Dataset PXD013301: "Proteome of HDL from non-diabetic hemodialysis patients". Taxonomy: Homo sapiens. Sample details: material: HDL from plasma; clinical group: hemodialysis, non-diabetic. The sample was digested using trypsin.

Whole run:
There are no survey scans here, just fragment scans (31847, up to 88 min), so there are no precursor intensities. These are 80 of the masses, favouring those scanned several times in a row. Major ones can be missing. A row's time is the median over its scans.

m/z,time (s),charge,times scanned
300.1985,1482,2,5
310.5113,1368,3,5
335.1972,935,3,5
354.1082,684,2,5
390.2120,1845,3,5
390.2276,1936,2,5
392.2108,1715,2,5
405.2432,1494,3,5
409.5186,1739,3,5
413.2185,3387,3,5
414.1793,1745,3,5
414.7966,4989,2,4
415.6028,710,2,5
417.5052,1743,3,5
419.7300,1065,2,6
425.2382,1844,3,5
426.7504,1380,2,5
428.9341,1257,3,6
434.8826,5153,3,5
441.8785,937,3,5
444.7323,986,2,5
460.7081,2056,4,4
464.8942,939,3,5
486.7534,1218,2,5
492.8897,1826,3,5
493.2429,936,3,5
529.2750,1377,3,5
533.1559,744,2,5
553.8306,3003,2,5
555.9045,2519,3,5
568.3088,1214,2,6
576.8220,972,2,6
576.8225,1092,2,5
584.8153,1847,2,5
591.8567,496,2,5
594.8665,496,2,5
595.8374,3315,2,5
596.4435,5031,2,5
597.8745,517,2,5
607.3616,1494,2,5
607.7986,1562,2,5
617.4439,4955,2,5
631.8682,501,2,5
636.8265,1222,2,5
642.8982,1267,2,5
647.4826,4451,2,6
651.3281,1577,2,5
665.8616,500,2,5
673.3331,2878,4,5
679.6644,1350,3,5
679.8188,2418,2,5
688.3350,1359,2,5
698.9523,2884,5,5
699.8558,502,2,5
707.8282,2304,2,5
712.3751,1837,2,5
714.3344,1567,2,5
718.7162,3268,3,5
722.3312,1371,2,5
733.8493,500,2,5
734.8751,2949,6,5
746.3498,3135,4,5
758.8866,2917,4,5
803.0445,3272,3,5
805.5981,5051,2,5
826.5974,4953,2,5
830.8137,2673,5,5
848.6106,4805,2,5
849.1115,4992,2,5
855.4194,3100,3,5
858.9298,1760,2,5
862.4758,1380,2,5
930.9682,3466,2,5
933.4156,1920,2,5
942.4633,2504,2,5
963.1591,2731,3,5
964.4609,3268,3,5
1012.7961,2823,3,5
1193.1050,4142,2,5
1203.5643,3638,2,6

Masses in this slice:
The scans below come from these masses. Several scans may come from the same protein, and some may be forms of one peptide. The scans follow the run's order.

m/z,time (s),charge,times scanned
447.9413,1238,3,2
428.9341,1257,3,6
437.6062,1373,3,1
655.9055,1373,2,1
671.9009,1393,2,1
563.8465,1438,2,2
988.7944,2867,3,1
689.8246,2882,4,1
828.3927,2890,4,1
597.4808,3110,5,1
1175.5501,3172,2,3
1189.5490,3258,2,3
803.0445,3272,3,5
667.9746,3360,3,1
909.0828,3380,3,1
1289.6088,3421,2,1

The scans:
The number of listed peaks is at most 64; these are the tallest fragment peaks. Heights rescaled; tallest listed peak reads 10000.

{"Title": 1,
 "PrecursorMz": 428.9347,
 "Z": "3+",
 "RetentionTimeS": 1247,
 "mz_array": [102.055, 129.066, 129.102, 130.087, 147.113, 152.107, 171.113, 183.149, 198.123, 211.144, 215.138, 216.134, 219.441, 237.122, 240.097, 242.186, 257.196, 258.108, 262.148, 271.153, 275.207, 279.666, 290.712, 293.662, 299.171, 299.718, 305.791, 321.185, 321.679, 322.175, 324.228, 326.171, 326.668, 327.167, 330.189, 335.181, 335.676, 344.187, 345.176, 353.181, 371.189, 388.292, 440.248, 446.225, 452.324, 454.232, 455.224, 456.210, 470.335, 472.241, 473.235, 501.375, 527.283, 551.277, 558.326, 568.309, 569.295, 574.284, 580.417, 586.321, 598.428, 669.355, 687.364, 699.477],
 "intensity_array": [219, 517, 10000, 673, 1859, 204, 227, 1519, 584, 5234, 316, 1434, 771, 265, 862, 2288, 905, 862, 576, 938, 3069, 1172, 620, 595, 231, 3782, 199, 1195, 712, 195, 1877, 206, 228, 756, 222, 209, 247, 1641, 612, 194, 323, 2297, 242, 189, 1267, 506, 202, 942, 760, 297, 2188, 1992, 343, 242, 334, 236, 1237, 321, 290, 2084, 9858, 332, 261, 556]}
Ion assignments: y1 at 147.11, y2 at 275.21, y3 at 388.29, y4 at 501.38, y5 at 598.43, y5²⁺ at 299.72, y6 at 699.48, b2 at 216.13, b3 at 345.18, b4 at 473.24, b4²⁺ at 237.12, b5 at 586.32, b5²⁺ at 293.66, b6 at 687.36, b6²⁺ at 344.19, y1-H2O at 129.10, y1-NH3 at 130.09, y2-H2O at 257.20, b2-H2O at 198.12, b3-H2O at 327.17, b4-H2O at 455.22, b4-NH3 at 456.21, b5-H2O at 568.31, b5-NH3 at 569.30, b6-H2O at 669.36, b6-H2O²⁺ at 335.18, b6-NH3²⁺ at 335.68, b8-H2O²⁺ at 440.25, a5 at 558.33, PL-CO internal at 183.15, PL internal at 211.14, LT internal at 215.14, EQ-H2O internal at 240.10, IK internal at 242.19, EQ internal at 258.11, PLI internal at 324.23, PLIK internal at 452.32, EQLT internal at 472.24, immonium E at 102.06
Sequences that fit:
1. SKEQLTPLIKK (confidence 99%)

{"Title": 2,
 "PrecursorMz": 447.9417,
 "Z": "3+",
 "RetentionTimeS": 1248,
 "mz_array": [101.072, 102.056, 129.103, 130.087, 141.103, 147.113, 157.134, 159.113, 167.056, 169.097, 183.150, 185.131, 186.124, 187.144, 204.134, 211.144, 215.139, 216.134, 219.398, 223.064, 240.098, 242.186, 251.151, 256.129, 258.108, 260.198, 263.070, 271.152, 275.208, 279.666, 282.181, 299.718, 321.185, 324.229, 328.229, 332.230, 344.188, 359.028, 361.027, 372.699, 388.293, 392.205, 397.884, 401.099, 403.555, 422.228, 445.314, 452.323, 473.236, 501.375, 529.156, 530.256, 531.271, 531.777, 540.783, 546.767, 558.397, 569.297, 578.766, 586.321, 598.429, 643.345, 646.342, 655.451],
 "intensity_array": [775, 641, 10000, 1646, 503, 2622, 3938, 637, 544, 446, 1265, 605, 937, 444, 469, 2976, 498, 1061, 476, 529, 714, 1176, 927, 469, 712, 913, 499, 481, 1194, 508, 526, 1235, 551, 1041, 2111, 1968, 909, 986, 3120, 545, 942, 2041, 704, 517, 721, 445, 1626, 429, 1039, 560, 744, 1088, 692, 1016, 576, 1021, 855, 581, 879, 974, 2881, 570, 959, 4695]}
Against scan 1, this peptide measures about 57.02 Da heavier. Recurring here: scan 1's b2, b4, b5, b6²⁺ and y1. Moved by the same mass, divided by the ion's charge: that scan's y2 to 332.23, y3 to 445.31, y4 to 558.40, y5 to 655.45, y5²⁺ to 328.23.
Ion assignments: y1 at 147.11, y2 at 332.23, y3 at 445.31, y4 at 558.40, y5 at 655.45, y5²⁺ at 328.23, b2 at 216.13, b4 at 473.24, b5 at 586.32, b6²⁺ at 344.19, y1-H2O at 129.10, y1-NH3 at 130.09, b5-NH3 at 569.30, PLI internal at 324.23, immonium Q at 101.07, immonium E at 102.06
Sequences that fit:
1. SKEQLTPLIK[Carbamidomethyl]K (confidence 70%)

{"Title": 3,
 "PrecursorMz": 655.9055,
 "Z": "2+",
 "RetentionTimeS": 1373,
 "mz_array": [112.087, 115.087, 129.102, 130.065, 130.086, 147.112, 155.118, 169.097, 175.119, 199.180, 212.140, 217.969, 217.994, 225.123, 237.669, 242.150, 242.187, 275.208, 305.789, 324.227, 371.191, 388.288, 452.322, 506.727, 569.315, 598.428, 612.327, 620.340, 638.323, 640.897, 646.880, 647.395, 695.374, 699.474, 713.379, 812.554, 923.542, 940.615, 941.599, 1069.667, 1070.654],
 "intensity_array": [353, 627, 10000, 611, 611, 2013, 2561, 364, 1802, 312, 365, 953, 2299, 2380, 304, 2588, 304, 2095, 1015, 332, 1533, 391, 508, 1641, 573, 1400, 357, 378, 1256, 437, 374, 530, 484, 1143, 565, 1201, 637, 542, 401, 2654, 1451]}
Relative to scan 1, the neutral mass is about 26.01 Da heavier. Shared peaks include scan 1's y1, y2, y3, y5 and y6. Moved by the same mass: scan 1's b2 to 242.15, b3 to 371.19, b5 to 612.33, b6 to 713.38.
Ion assignments: y1 at 147.11, y2 at 275.21, y3 at 388.29, y5 at 598.43, y6 at 699.47, y7 at 812.55, y8 at 940.62, y9 at 1069.67, b2 at 242.15, b3 at 371.19, b5 at 612.33, b6 at 713.38, y1-H2O at 129.10, y1-NH3 at 130.09, b2-NH3 at 225.12, b6-H2O at 695.37, p-NH3²⁺ at 647.40, IK internal at 242.19, PLI internal at 324.23, PLIK internal at 452.32
Sequences that fit:
1. [Delta:H(2)C(2)]-SKEQLTPLIKK (confidence 80%)

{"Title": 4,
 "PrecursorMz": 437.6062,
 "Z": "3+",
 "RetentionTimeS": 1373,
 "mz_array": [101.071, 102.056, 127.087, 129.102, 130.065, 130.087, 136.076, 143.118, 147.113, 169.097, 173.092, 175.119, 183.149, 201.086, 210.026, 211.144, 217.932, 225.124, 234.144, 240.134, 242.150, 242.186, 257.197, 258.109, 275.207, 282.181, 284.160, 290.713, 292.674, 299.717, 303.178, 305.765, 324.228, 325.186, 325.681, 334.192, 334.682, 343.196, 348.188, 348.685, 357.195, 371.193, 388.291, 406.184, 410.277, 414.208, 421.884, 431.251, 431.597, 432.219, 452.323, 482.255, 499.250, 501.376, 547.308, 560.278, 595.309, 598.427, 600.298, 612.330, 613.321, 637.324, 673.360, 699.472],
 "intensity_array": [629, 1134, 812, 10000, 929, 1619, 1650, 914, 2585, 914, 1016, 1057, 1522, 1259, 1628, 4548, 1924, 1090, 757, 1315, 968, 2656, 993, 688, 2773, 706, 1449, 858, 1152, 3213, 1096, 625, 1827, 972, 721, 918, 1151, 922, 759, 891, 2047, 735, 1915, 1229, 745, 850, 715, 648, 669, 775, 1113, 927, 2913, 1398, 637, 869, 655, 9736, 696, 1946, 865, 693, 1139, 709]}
Relative to scan 1, the neutral mass is about 26.01 Da heavier. The peaks in common include that scan's y1, y2, y3, y4, y5, y5²⁺ and y6. Moved by the same mass, divided by the ion's charge: scan 1's b2 to 242.15, b3 to 371.19, b4 to 499.25, b5 to 612.33, b6²⁺ to 357.20.
Ion assignments: y1 at 147.11, y2 at 275.21, y3 at 388.29, y4 at 501.38, y5 at 598.43, y5²⁺ at 299.72, y6 at 699.47, b2 at 242.15, b3 at 371.19, b4 at 499.25, b5 at 612.33, b6²⁺ at 357.20, y1-H2O at 129.10, y1-NH3 at 130.09, y2-H2O at 257.20, b2-NH3 at 225.12, b5-NH3 at 595.31, b6-H2O²⁺ at 348.19, b6-NH3²⁺ at 348.69, a3 at 343.20, p-H2O³⁺ at 431.60, PLI internal at 324.23, PLIK internal at 452.32, immonium Q at 101.07, immonium E at 102.06
Sequences that fit:
1. [Delta:H(2)C(2)]-SKEQLTPLIKK (confidence 90%)

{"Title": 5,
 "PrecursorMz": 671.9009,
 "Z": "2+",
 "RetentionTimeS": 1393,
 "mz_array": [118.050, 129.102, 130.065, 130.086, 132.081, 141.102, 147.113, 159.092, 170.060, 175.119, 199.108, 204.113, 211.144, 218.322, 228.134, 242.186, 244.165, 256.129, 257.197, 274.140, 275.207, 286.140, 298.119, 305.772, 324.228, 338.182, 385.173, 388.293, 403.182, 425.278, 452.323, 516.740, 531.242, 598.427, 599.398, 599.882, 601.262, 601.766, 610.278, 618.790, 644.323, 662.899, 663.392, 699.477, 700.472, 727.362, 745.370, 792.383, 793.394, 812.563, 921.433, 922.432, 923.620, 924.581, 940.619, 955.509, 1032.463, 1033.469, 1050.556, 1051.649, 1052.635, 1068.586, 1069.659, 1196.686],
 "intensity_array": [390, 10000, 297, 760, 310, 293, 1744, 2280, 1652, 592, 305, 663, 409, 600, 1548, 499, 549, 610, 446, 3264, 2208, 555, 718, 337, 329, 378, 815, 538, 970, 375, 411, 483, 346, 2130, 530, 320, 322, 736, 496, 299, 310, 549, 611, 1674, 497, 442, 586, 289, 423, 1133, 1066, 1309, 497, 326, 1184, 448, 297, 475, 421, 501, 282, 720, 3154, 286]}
Compared with scan 1, this peptide measures about 58.00 Da heavier. Recurring here: that scan's y1, y2, y3, y5 and y6. Shifted by that mass: scan 1's b2 to 274.14, b3 to 403.18, b4 to 531.24, b5 to 644.32, b6 to 745.37.
Ion assignments: y1 at 147.11, y2 at 275.21, y3 at 388.29, y5 at 598.43, y6 at 699.48, y7 at 812.56, y8 at 940.62, y9 at 1069.66, b2 at 274.14, b3 at 403.18, b4 at 531.24, b5 at 644.32, b6 at 745.37, b8 at 955.51, b9 at 1068.59, b10 at 1196.69, y1-H2O at 129.10, y1-NH3 at 130.09, y2-H2O at 257.20, y9-H2O at 1051.65, y9-NH3 at 1052.64, b2-H2O at 256.13, b3-H2O at 385.17, b6-H2O at 727.36, p-H2O²⁺ at 662.90, p-NH3²⁺ at 663.39, TP internal at 199.11, PL internal at 211.14, IK internal at 242.19, PLI internal at 324.23, LTPL internal at 425.28, PLIK internal at 452.32
Sequences that fit:
1. SK[Carboxymethyl]EQLTPLIKK (confidence 75%)

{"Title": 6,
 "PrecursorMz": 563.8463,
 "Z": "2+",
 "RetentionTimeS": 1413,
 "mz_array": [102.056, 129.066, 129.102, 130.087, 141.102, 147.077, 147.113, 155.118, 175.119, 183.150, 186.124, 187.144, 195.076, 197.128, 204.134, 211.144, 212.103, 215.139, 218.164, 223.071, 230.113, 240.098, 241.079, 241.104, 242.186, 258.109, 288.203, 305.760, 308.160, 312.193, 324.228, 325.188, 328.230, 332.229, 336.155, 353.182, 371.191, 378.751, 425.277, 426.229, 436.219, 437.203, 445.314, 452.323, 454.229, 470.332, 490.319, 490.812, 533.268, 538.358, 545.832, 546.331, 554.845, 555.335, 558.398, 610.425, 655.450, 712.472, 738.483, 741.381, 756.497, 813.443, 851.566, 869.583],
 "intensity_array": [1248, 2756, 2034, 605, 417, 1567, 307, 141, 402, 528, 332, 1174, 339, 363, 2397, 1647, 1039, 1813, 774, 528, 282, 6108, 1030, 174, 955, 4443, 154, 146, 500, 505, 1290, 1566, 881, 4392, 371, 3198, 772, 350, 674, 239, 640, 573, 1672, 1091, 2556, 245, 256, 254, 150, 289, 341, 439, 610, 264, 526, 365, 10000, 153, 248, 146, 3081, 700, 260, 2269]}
Ion assignments: y1 at 147.11, y2 at 332.23, y3 at 445.31, y4 at 558.40, y5 at 655.45, y5²⁺ at 328.23, y6 at 756.50, y6²⁺ at 378.75, y7 at 869.58, b2 at 258.11, b3 at 371.19, y1-H2O at 129.10, y1-NH3 at 130.09, y6-H2O at 738.48, y7-H2O at 851.57, y8-H2O²⁺ at 490.32, y8-NH3²⁺ at 490.81, b2-H2O at 240.10, b2-NH3 at 241.08, b3-H2O at 353.18, b4-H2O at 454.23, a1 at 102.06, a2 at 230.11, p-H2O²⁺ at 554.85, p-NH3²⁺ at 555.34, PL-CO internal at 183.15, LT-CO internal at 187.14, LT-H2O internal at 197.13, PL internal at 211.14, LT internal at 215.14, LTP internal at 312.19, PLI internal at 324.23, LTPL internal at 425.28
Sequences that fit:
1. EQLTPLIK[Carbamidomethyl]K (confidence 70%)

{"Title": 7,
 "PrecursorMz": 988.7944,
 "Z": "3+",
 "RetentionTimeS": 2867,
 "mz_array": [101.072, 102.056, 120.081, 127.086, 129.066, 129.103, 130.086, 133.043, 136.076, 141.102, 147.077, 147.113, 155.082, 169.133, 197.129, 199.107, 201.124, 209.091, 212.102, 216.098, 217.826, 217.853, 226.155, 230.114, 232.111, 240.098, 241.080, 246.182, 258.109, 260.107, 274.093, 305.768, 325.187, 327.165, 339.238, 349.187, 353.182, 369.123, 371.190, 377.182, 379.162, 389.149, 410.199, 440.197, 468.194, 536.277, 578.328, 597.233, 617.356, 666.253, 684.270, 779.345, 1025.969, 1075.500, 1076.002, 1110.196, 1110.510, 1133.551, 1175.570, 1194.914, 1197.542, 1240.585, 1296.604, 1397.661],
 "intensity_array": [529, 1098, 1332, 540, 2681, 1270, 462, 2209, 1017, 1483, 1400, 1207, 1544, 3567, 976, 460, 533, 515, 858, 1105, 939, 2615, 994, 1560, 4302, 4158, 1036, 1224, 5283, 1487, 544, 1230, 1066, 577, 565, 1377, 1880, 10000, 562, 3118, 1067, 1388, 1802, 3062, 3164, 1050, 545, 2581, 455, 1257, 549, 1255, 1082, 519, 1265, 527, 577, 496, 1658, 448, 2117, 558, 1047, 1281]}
Ion assignments: y1 at 147.11, y3²⁺ at 212.10, y4 at 536.28, y10 at 1197.54, y11 at 1296.60, y12 at 1397.66, y17²⁺ at 1025.97, y18²⁺ at 1075.50, y20²⁺ at 1175.57, y1-H2O at 129.10, y1-NH3 at 130.09, y7-NH3²⁺ at 410.20, y10-CH4SO at 1133.55, b2-H2O at 209.09, b3-H2O at 369.12, b4-H2O at 468.19, b5-H2O at 597.23, b6-H2O at 684.27, a1 at 102.06, a2 at 199.11, YGK internal at 349.19, FQT internal at 377.18, SQY internal at 379.16, C[Carbamidomethyl]VE internal at 389.15, immonium Q at 101.07, immonium F at 120.08, immonium C(cam) at 133.04, immonium Y at 136.08, y18²⁺ iso1 at 1076.00
Sequences that fit:
1. EPC[Carbamidomethyl]VESLVSQYFQTVT[Dehydrated]DYGKDLM[Oxidation]EK (confidence 15%)
2. EPC[Carbamidomethyl]VESLVSQYFQTVTD[Dehydrated]YGKDLM[Oxidation]EK (confidence 10%)
3. EPC[Carbamidomethyl]VESLVSQYFQTVTDYGKD[Dehydrated]LM[Oxidation]EK (confidence 10%)

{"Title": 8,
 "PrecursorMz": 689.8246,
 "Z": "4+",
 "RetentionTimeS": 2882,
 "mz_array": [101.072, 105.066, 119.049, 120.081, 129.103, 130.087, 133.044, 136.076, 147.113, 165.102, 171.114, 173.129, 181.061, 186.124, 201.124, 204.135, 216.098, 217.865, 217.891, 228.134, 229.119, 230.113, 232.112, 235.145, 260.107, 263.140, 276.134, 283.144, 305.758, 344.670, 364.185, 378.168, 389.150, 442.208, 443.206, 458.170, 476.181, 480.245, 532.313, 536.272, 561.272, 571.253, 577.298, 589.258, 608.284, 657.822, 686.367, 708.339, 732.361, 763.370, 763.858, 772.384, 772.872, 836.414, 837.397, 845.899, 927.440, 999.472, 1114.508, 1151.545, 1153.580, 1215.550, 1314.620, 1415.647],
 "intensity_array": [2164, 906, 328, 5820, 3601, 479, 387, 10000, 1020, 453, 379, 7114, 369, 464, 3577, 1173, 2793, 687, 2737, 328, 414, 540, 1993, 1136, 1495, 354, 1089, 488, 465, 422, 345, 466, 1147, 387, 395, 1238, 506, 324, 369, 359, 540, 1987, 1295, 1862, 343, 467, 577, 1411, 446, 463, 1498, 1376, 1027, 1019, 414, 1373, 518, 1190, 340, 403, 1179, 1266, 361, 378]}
Ion assignments: y1 at 147.11, y4 at 536.27, y7 at 836.41, y8 at 999.47, y9 at 1114.51, y10 at 1215.55, y10²⁺ at 608.28, y11 at 1314.62, y11²⁺ at 657.82, y12 at 1415.65, y12²⁺ at 708.34, y13²⁺ at 772.38, y14²⁺ at 845.90, y15²⁺ at 927.44, b2 at 260.11, b3 at 389.15, b4 at 476.18, b5 at 589.26, y1-H2O at 129.10, y1-NH3 at 130.09, y13-H2O²⁺ at 763.37, y13-NH3²⁺ at 763.86, y14-NH3²⁺ at 837.40, b4-H2O at 458.17, b5-H2O at 571.25, a1 at 133.04, a2 at 232.11, a5 at 561.27, SL-CO internal at 173.13, GK internal at 186.12, SL internal at 201.12, SQ internal at 216.10, VE internal at 229.12, QT internal at 230.11, FQ internal at 276.13, immonium Q at 101.07, immonium F at 120.08, immonium Y at 136.08
Sequences that fit:
1. C[Carbamidomethyl]VESLVSQYFQTVTDYGKDLM[Oxidation]EK (confidence 99%)

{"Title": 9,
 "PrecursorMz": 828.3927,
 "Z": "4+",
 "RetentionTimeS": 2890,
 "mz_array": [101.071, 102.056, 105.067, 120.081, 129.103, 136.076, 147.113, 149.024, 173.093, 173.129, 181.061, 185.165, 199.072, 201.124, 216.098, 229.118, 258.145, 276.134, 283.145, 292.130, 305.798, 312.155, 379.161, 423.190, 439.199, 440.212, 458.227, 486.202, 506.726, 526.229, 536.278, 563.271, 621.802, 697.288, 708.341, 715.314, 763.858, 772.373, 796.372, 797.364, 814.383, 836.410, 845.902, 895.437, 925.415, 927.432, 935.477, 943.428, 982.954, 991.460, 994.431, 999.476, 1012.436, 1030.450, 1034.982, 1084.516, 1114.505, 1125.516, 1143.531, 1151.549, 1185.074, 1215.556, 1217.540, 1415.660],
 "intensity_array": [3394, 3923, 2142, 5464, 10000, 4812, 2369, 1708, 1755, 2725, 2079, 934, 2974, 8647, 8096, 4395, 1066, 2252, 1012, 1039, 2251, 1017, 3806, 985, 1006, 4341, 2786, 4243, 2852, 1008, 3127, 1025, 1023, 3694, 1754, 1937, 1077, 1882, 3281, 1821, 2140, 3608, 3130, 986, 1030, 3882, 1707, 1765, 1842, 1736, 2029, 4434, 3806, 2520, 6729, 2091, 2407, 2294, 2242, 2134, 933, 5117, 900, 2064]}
Against scan 8, the neutral mass is about 554.27 Da heavier. Recurring here: scan 8's y8, y9, y10, y12, y12²⁺, y13²⁺, y14²⁺ and y15²⁺. Shifted by that mass: that scan's b2 to 814.38 (b7 here), b3 to 943.43 (b8 here), b4 to 1030.45 (b9 here), b5 to 1143.53 (b10 here).
Ion assignments: y1 at 147.11, y3 at 423.19, y4 at 536.28, y7 at 836.41, y8 at 999.48, y9 at 1114.51, y10 at 1215.56, y12 at 1415.66, y12²⁺ at 708.34, y13²⁺ at 772.37, y14²⁺ at 845.90, y15²⁺ at 927.43, y16²⁺ at 991.46, y17²⁺ at 1034.98, y18²⁺ at 1084.52, b4 at 458.23, b6 at 715.31, b7 at 814.38, b8 at 943.43, b9 at 1030.45, b10 at 1143.53, b11²⁺ at 621.80, y1-H2O at 129.10, y2-H2O at 258.15, y8-CH4SO at 935.48, y10-CH4SO at 1151.55, y13-NH3²⁺ at 763.86, y15-CH4SO²⁺ at 895.44, y16-NH3²⁺ at 982.95, b3-NH3 at 312.16, b4-H2O at 440.21, b6-H2O at 697.29, b7-H2O at 796.37, b7-NH3 at 797.36, b8-H2O at 925.42, b9-H2O at 1012.44, b9-H2O²⁺ at 506.73, b10-H2O at 1125.52, b10-H2O²⁺ at 563.27, a1 at 102.06, a2 at 173.09, SL-CO internal at 173.13, SL internal at 201.12, SQ internal at 216.10, VE internal at 229.12, FQ internal at 276.13, QY internal at 292.13, SQY internal at 379.16, QYF internal at 439.20, EPC[Carbamidomethyl]V internal at 486.20, SQYF internal at 526.23, immonium Q at 101.07, immonium F at 120.08, immonium Y at 136.08
Sequences that fit:
1. Q[Deamidated]AKEPC[Carbamidomethyl]VESLVSQYFQTVTDYGKDLM[Oxidation]EK (confidence 99%)

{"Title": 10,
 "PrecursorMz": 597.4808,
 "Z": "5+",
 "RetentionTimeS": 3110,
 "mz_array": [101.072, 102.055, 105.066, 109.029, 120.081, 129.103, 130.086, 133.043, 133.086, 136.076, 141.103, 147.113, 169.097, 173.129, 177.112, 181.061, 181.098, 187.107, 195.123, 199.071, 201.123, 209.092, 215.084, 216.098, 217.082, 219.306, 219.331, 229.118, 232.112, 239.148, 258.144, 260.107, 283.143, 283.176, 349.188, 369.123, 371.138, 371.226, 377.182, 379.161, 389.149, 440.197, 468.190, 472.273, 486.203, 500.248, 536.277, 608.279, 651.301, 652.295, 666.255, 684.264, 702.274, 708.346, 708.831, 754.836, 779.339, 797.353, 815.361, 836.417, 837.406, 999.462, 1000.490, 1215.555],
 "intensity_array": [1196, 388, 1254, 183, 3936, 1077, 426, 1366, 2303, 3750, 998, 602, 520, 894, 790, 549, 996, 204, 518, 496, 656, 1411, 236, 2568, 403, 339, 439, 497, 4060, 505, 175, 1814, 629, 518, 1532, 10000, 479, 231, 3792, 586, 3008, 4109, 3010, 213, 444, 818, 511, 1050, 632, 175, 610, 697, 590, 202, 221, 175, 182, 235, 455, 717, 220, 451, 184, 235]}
Ion assignments: y1 at 147.11, y4 at 536.28, y5 at 651.30, y7 at 836.42, y8²⁺ at 500.25, y10 at 1215.56, y10²⁺ at 608.28, y12²⁺ at 708.35, b4 at 486.20, b6 at 702.27, b7 at 815.36, y1-H2O at 129.10, y1-NH3 at 130.09, y2-H2O at 258.14, y4-CH4SO at 472.27, b2-H2O at 209.09, b3-H2O at 369.12, b4-H2O at 468.19, b6-H2O at 684.26, b7-H2O at 797.35, a1 at 102.06, VS-H2O internal at 169.10, SL-CO internal at 173.13, VS internal at 187.11, ES-H2O internal at 199.07, SL internal at 201.12, SQ internal at 216.10, ES internal at 217.08, VE internal at 229.12, C[Carbamidomethyl]V-CO internal at 232.11, C[Carbamidomethyl]V internal at 260.11, YGK internal at 349.19, C[Carbamidomethyl]VE-H2O internal at 371.14, FQT internal at 377.18, SQY internal at 379.16, C[Carbamidomethyl]VE internal at 389.15, immonium Q at 101.07, immonium F at 120.08, immonium C(cam) at 133.04, immonium Y at 136.08
Sequences that fit:
1. EPC[Carbamidomethyl]VESLVSQYFQTVTDYGKDLM[Oxidation]EK via the M+1 peak (confidence 90%)

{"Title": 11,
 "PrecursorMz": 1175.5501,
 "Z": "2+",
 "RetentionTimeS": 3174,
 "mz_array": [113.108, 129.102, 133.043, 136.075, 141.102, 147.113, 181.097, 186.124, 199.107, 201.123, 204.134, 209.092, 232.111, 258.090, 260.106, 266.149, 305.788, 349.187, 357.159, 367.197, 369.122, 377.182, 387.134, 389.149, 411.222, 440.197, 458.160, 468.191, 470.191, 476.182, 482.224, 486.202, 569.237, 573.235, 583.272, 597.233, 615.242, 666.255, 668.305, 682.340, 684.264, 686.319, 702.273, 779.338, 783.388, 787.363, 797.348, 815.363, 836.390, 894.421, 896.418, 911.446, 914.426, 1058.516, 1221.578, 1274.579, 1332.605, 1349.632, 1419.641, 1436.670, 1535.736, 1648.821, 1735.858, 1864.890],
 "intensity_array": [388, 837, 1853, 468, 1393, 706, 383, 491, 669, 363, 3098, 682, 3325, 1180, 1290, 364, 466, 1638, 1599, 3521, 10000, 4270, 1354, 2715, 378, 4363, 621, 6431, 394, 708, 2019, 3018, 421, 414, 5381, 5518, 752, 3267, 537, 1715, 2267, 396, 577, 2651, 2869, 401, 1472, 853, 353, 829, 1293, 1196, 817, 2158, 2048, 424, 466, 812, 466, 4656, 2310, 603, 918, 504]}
Ion assignments: y1 at 147.11, y2 at 204.13, y3 at 367.20, y4 at 482.22, y5 at 583.27, y6 at 682.34, y7 at 783.39, y8 at 911.45, y9 at 1058.52, y10 at 1221.58, y11 at 1349.63, y12 at 1436.67, y13 at 1535.74, y14 at 1648.82, y15 at 1735.86, y16 at 1864.89, b3 at 387.13, b4 at 486.20, b5 at 615.24, b6 at 702.27, b7 at 815.36, b8 at 914.43, y1-H2O at 129.10, y2-H2O at 186.12, y3-H2O at 349.19, y8-NH3 at 894.42, y11-NH3 at 1332.61, y12-NH3 at 1419.64, b2-H2O at 209.09, b3-H2O at 369.12, b4-H2O at 468.19, b5-H2O at 597.23, b6-H2O at 684.26, b7-H2O at 797.35, b8-H2O at 896.42, b11-H2O at 1274.58, a2 at 199.11, a7 at 787.36, SL internal at 201.12, C[Carbamidomethyl]V-CO internal at 232.11, PC[Carbamidomethyl] internal at 258.09, C[Carbamidomethyl]V internal at 260.11, PC[Carbamidomethyl]V internal at 357.16, FQT internal at 377.18, C[Carbamidomethyl]VE internal at 389.15, C[Carbamidomethyl]VES internal at 476.18, PC[Carbamidomethyl]VES internal at 573.24, PC[Carbamidomethyl]VESL internal at 686.32, immonium C(cam) at 133.04, immonium Y at 136.08
Sequences that fit:
1. EPC[Carbamidomethyl]VESLVSQYFQTVTDYGK (confidence 99%)

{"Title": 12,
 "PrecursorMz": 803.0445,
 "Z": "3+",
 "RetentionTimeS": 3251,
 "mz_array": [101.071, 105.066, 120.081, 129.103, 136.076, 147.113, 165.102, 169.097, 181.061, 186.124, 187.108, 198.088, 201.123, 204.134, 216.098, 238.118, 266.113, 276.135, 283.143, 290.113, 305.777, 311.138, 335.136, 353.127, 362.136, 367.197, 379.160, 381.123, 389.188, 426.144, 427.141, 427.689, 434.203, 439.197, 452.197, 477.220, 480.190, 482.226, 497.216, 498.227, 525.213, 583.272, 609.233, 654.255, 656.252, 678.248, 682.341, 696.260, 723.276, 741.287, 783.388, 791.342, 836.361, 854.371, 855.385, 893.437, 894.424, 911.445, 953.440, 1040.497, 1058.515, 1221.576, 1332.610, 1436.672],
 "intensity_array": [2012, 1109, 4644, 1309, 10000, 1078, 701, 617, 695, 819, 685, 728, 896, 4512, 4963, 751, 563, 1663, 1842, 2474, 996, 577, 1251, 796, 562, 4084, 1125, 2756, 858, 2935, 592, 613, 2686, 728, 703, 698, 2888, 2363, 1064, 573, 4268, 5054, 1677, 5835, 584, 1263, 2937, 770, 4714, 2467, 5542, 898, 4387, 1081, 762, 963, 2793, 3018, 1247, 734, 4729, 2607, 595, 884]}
Against scan 11, the neutral mass is about 57.03 Da heavier. The peaks in common include that scan's y4, y5, y6, y7, y8, y9, y10 and y12.
Ion assignments: y1 at 147.11, y2 at 204.13, y3 at 367.20, y4 at 482.23, y5 at 583.27, y6 at 682.34, y7 at 783.39, y8 at 911.45, y9 at 1058.52, y10 at 1221.58, y12 at 1436.67, y1-H2O at 129.10, y2-H2O at 186.12, y2-NH3 at 187.11, y8-H2O at 893.44, y8-NH3 at 894.42, y9-H2O at 1040.50, y11-NH3 at 1332.61, b2-H2O at 266.11, b3-H2O at 426.14, b4-H2O at 525.21, b5-H2O at 654.26, b6-H2O at 741.29, b7-H2O at 854.37, b8-H2O at 953.44, SQ-H2O internal at 198.09, SL internal at 201.12, SQ internal at 216.10, FQ internal at 276.14, YF-CO internal at 283.14, YF internal at 311.14, SQY internal at 379.16, QYF internal at 439.20, immonium Q at 101.07, immonium F at 120.08, immonium Y at 136.08
Sequences that fit:
1. E[Carbamidomethyl]PC[Carbamidomethyl]VESLVSQYFQTVTDYGK (confidence 55%)
2. [Carbamidomethyl]-EPC[Carbamidomethyl]VESLVSQYFQTVTDYGK (confidence 15%)

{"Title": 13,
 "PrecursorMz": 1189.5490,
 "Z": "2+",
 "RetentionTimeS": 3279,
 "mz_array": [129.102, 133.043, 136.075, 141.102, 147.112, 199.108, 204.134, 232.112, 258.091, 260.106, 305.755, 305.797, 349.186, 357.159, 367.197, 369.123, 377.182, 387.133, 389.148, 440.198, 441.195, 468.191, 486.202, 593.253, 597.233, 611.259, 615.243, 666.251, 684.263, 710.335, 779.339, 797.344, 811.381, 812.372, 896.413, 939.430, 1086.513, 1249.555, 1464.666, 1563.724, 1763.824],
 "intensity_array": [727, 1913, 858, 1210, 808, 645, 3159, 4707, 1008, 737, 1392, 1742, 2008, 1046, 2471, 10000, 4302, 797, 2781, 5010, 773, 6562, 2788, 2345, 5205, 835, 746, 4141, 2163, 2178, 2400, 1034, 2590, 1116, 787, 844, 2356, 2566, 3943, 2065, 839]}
Against scan 11, this peptide measures about 28.00 Da heavier. Shared peaks include that scan's b3, b4, b5, y1, y2 and y3. Moved by the same mass: that scan's y5 to 611.26, y6 to 710.34, y7 to 811.38, y8 to 939.43, y9 to 1086.51.
Ion assignments: y1 at 147.11, y2 at 204.13, y3 at 367.20, y5 at 611.26, y6 at 710.34, y7 at 811.38, y8 at 939.43, y9 at 1086.51, y12 at 1464.67, y13 at 1563.72, b3 at 387.13, b4 at 486.20, b5 at 615.24, y1-H2O at 129.10, y3-H2O at 349.19, y5-H2O at 593.25, b3-H2O at 369.12, b4-H2O at 468.19, b5-H2O at 597.23, b6-H2O at 684.26, b7-H2O at 797.34, b8-H2O at 896.41, a2 at 199.11, C[Carbamidomethyl]V-CO internal at 232.11, PC[Carbamidomethyl] internal at 258.09, C[Carbamidomethyl]V internal at 260.11, PC[Carbamidomethyl]V internal at 357.16, FQT internal at 377.18, C[Carbamidomethyl]VE internal at 389.15, immonium C(cam) at 133.04, immonium Y at 136.08
Sequences that fit:
1. EPC[Carbamidomethyl]VESLVSQYFQTVT[Formyl]DYGK (confidence 90%)

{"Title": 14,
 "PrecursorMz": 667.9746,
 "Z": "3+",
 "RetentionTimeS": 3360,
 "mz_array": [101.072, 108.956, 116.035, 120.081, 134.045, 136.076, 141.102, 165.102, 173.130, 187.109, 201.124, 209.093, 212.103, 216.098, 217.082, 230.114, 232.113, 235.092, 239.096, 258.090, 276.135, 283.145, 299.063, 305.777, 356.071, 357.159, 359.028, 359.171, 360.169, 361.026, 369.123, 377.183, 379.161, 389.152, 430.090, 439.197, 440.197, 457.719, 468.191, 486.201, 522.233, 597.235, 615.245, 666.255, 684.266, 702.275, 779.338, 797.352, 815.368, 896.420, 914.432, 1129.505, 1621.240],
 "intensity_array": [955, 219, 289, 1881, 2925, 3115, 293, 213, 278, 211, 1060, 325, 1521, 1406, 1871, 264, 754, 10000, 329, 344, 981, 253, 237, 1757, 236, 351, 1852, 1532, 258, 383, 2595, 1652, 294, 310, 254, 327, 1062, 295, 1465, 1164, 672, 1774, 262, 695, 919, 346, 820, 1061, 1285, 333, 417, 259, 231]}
Compared with scan 11, the neutral mass is about 348.18 Da lighter. The peaks in common include scan 11's b4, b5, b6, b7 and b8. Shifted by that mass: that scan's y4 to 134.05 (y1 here), y5 to 235.09 (y2 here).
Ion assignments: y1 at 134.05, y2 at 235.09, b4 at 486.20, b5 at 615.25, b6 at 702.28, b7 at 815.37, b8 at 914.43, y1-H2O at 116.04, y2-H2O at 217.08, b2-H2O at 209.09, b3-H2O at 369.12, b4-H2O at 468.19, b5-H2O at 597.24, b6-H2O at 684.27, b7-H2O at 797.35, b8-H2O at 896.42, SL-CO internal at 173.13, VS internal at 187.11, SL internal at 201.12, QT-H2O internal at 212.10, SQ internal at 216.10, QT internal at 230.11, PC[Carbamidomethyl] internal at 258.09, FQ internal at 276.14, PC[Carbamidomethyl]V internal at 357.16, FQT-H2O internal at 359.17, FQT internal at 377.18, SQY internal at 379.16, QYF internal at 439.20, immonium Q at 101.07, immonium F at 120.08, immonium Y at 136.08
Sequences that fit:
1. EPC[Carbamidomethyl]VESLVSQYFQTVTD (confidence 99%)

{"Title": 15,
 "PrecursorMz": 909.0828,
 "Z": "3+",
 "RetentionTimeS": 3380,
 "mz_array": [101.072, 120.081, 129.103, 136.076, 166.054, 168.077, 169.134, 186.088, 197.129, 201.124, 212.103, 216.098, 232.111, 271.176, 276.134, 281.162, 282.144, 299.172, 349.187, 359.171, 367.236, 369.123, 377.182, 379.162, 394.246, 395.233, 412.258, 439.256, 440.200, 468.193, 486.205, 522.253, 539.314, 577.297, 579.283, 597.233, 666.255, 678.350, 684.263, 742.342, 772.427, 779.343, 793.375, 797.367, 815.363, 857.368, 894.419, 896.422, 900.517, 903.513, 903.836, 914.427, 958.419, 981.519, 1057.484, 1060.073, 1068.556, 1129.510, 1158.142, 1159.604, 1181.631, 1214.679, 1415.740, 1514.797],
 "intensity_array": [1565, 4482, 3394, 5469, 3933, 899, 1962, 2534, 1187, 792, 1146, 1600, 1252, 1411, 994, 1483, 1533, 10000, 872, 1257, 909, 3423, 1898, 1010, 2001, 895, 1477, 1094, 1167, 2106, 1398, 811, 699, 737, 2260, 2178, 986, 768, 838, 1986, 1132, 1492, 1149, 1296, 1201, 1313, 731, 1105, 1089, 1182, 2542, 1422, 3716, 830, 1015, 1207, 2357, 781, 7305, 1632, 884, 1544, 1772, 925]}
Relative to scan 11, this peptide measures about 375.14 Da heavier. The peaks in common include that scan's b4, b7 and b8. Shifted by that mass: that scan's y1 to 522.25 (y4 here), y2 to 579.28 (y5 here), y3 to 742.34 (y6 here), y4 to 857.37 (y7 here), y5 to 958.42 (y8 here).
Ion assignments: y1 at 166.05, y4 at 522.25, y5 at 579.28, y6 at 742.34, y7 at 857.37, y8 at 958.42, y9 at 1057.48, b4 at 486.21, b7 at 815.36, b8 at 914.43, b10 at 1129.51, y7-CH4SO at 793.38, y8-CH4SO at 894.42, b3-H2O at 369.12, b4-H2O at 468.19, b5-H2O at 597.23, b6-H2O at 684.26, b8-H2O at 896.42, YGK internal at 349.19, FQT-H2O internal at 359.17, FQT internal at 377.18, SQY internal at 379.16, immonium Q at 101.07, immonium F at 120.08, immonium Y at 136.08
Sequences that fit:
1. EPC[Carbamidomethyl]VESLVSQYFQTVTDYGKDLM[Oxidation] (confidence 99%)

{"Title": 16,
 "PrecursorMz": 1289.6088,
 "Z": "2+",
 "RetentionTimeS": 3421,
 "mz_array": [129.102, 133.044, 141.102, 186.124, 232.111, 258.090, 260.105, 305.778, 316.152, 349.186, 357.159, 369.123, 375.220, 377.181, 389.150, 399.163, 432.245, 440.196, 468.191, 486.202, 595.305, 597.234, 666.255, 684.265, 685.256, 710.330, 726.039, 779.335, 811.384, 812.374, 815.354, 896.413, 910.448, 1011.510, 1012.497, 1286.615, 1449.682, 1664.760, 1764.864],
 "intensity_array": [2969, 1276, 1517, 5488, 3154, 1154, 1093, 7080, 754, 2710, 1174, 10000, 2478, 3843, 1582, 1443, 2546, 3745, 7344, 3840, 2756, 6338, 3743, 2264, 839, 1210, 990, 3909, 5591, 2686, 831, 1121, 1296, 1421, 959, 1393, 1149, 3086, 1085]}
Against scan 11, this peptide measures about 228.12 Da heavier. The peaks in common include scan 11's b4 and b7. Moved by the same mass: scan 11's y1 to 375.22 (y3 here), y2 to 432.25 (y4 here), y3 to 595.31 (y5 here), y4 to 710.33 (y6 here), y5 to 811.38 (y7 here).
Ion assignments: y3 at 375.22, y4 at 432.25, y5 at 595.31, y6 at 710.33, y7 at 811.38, y8 at 910.45, y9 at 1011.51, y11 at 1286.62, y12 at 1449.68, y14 at 1664.76, b4 at 486.20, b7 at 815.35, b3-H2O at 369.12, b4-H2O at 468.19, b5-H2O at 597.23, b6-H2O at 684.27, b8-H2O at 896.41, GK internal at 186.12, C[Carbamidomethyl]V-CO internal at 232.11, PC[Carbamidomethyl] internal at 258.09, C[Carbamidomethyl]V internal at 260.11, YGK internal at 349.19, PC[Carbamidomethyl]V internal at 357.16, FQT internal at 377.18, C[Carbamidomethyl]VE internal at 389.15, immonium C(cam) at 133.04
Sequences that fit:
1. EPC[Carbamidomethyl]VESLVSQYFQTVTDYGKDL (confidence 99%)

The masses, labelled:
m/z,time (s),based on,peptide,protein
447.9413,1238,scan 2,SKEQLTPLIK[Carbamidomethyl]K (uncertain),"APOA2, if the peptide is right"
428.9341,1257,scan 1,SKEQLTPLIKK,APOA2
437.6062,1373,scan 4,[Delta:H(2)C(2)]-SKEQLTPLIKK,APOA2
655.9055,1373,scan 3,[Delta:H(2)C(2)]-SKEQLTPLIKK (uncertain),"APOA2, if the peptide is right"
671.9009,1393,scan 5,SK[Carboxymethyl]EQLTPLIKK (uncertain),"APOA2, if the peptide is right"
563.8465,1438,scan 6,EQLTPLIK[Carbamidomethyl]K (uncertain),"APOA2, if the peptide is right"
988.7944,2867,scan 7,EPC[Carbamidomethyl]VESLVSQYFQTVT[Dehydrated]DYGKDLM[Oxidation]EK (only a guess),"APOA2, if the peptide is right"
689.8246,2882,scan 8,C[Carbamidomethyl]VESLVSQYFQTVTDYGKDLM[Oxidation]EK,APOA2
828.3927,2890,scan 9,Q[Deamidated]AKEPC[Carbamidomethyl]VESLVSQYFQTVTDYGKDLM[Oxidation]EK,APOA2
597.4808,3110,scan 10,EPC[Carbamidomethyl]VESLVSQYFQTVTDYGKDLM[Oxidation]EK via the M+1 peak,APOA2
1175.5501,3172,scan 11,EPC[Carbamidomethyl]VESLVSQYFQTVTDYGK,APOA2
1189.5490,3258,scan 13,EPC[Carbamidomethyl]VESLVSQYFQTVT[Formyl]DYGK,APOA2
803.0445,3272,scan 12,E[Carbamidomethyl]PC[Carbamidomethyl]VESLVSQYFQTVTDYGK (uncertain),"APOA2, if the peptide is right"
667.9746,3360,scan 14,EPC[Carbamidomethyl]VESLVSQYFQTVTD,APOA2
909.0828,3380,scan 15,EPC[Carbamidomethyl]VESLVSQYFQTVTDYGKDLM[Oxidation],APOA2
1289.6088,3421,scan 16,EPC[Carbamidomethyl]VESLVSQYFQTVTDYGKDL,APOA2

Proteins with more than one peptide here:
- Scans 1, 4, 8, 9, 10, 11, 13, 14, 15 and 16: 8 peptides of Apolipoprotein A-II (APOA2, P02652). These scans cover residues 24-51 and 68-78 of its 100 residues. Scans 2, 3, 5, 6, 7 and 12 may belong here too.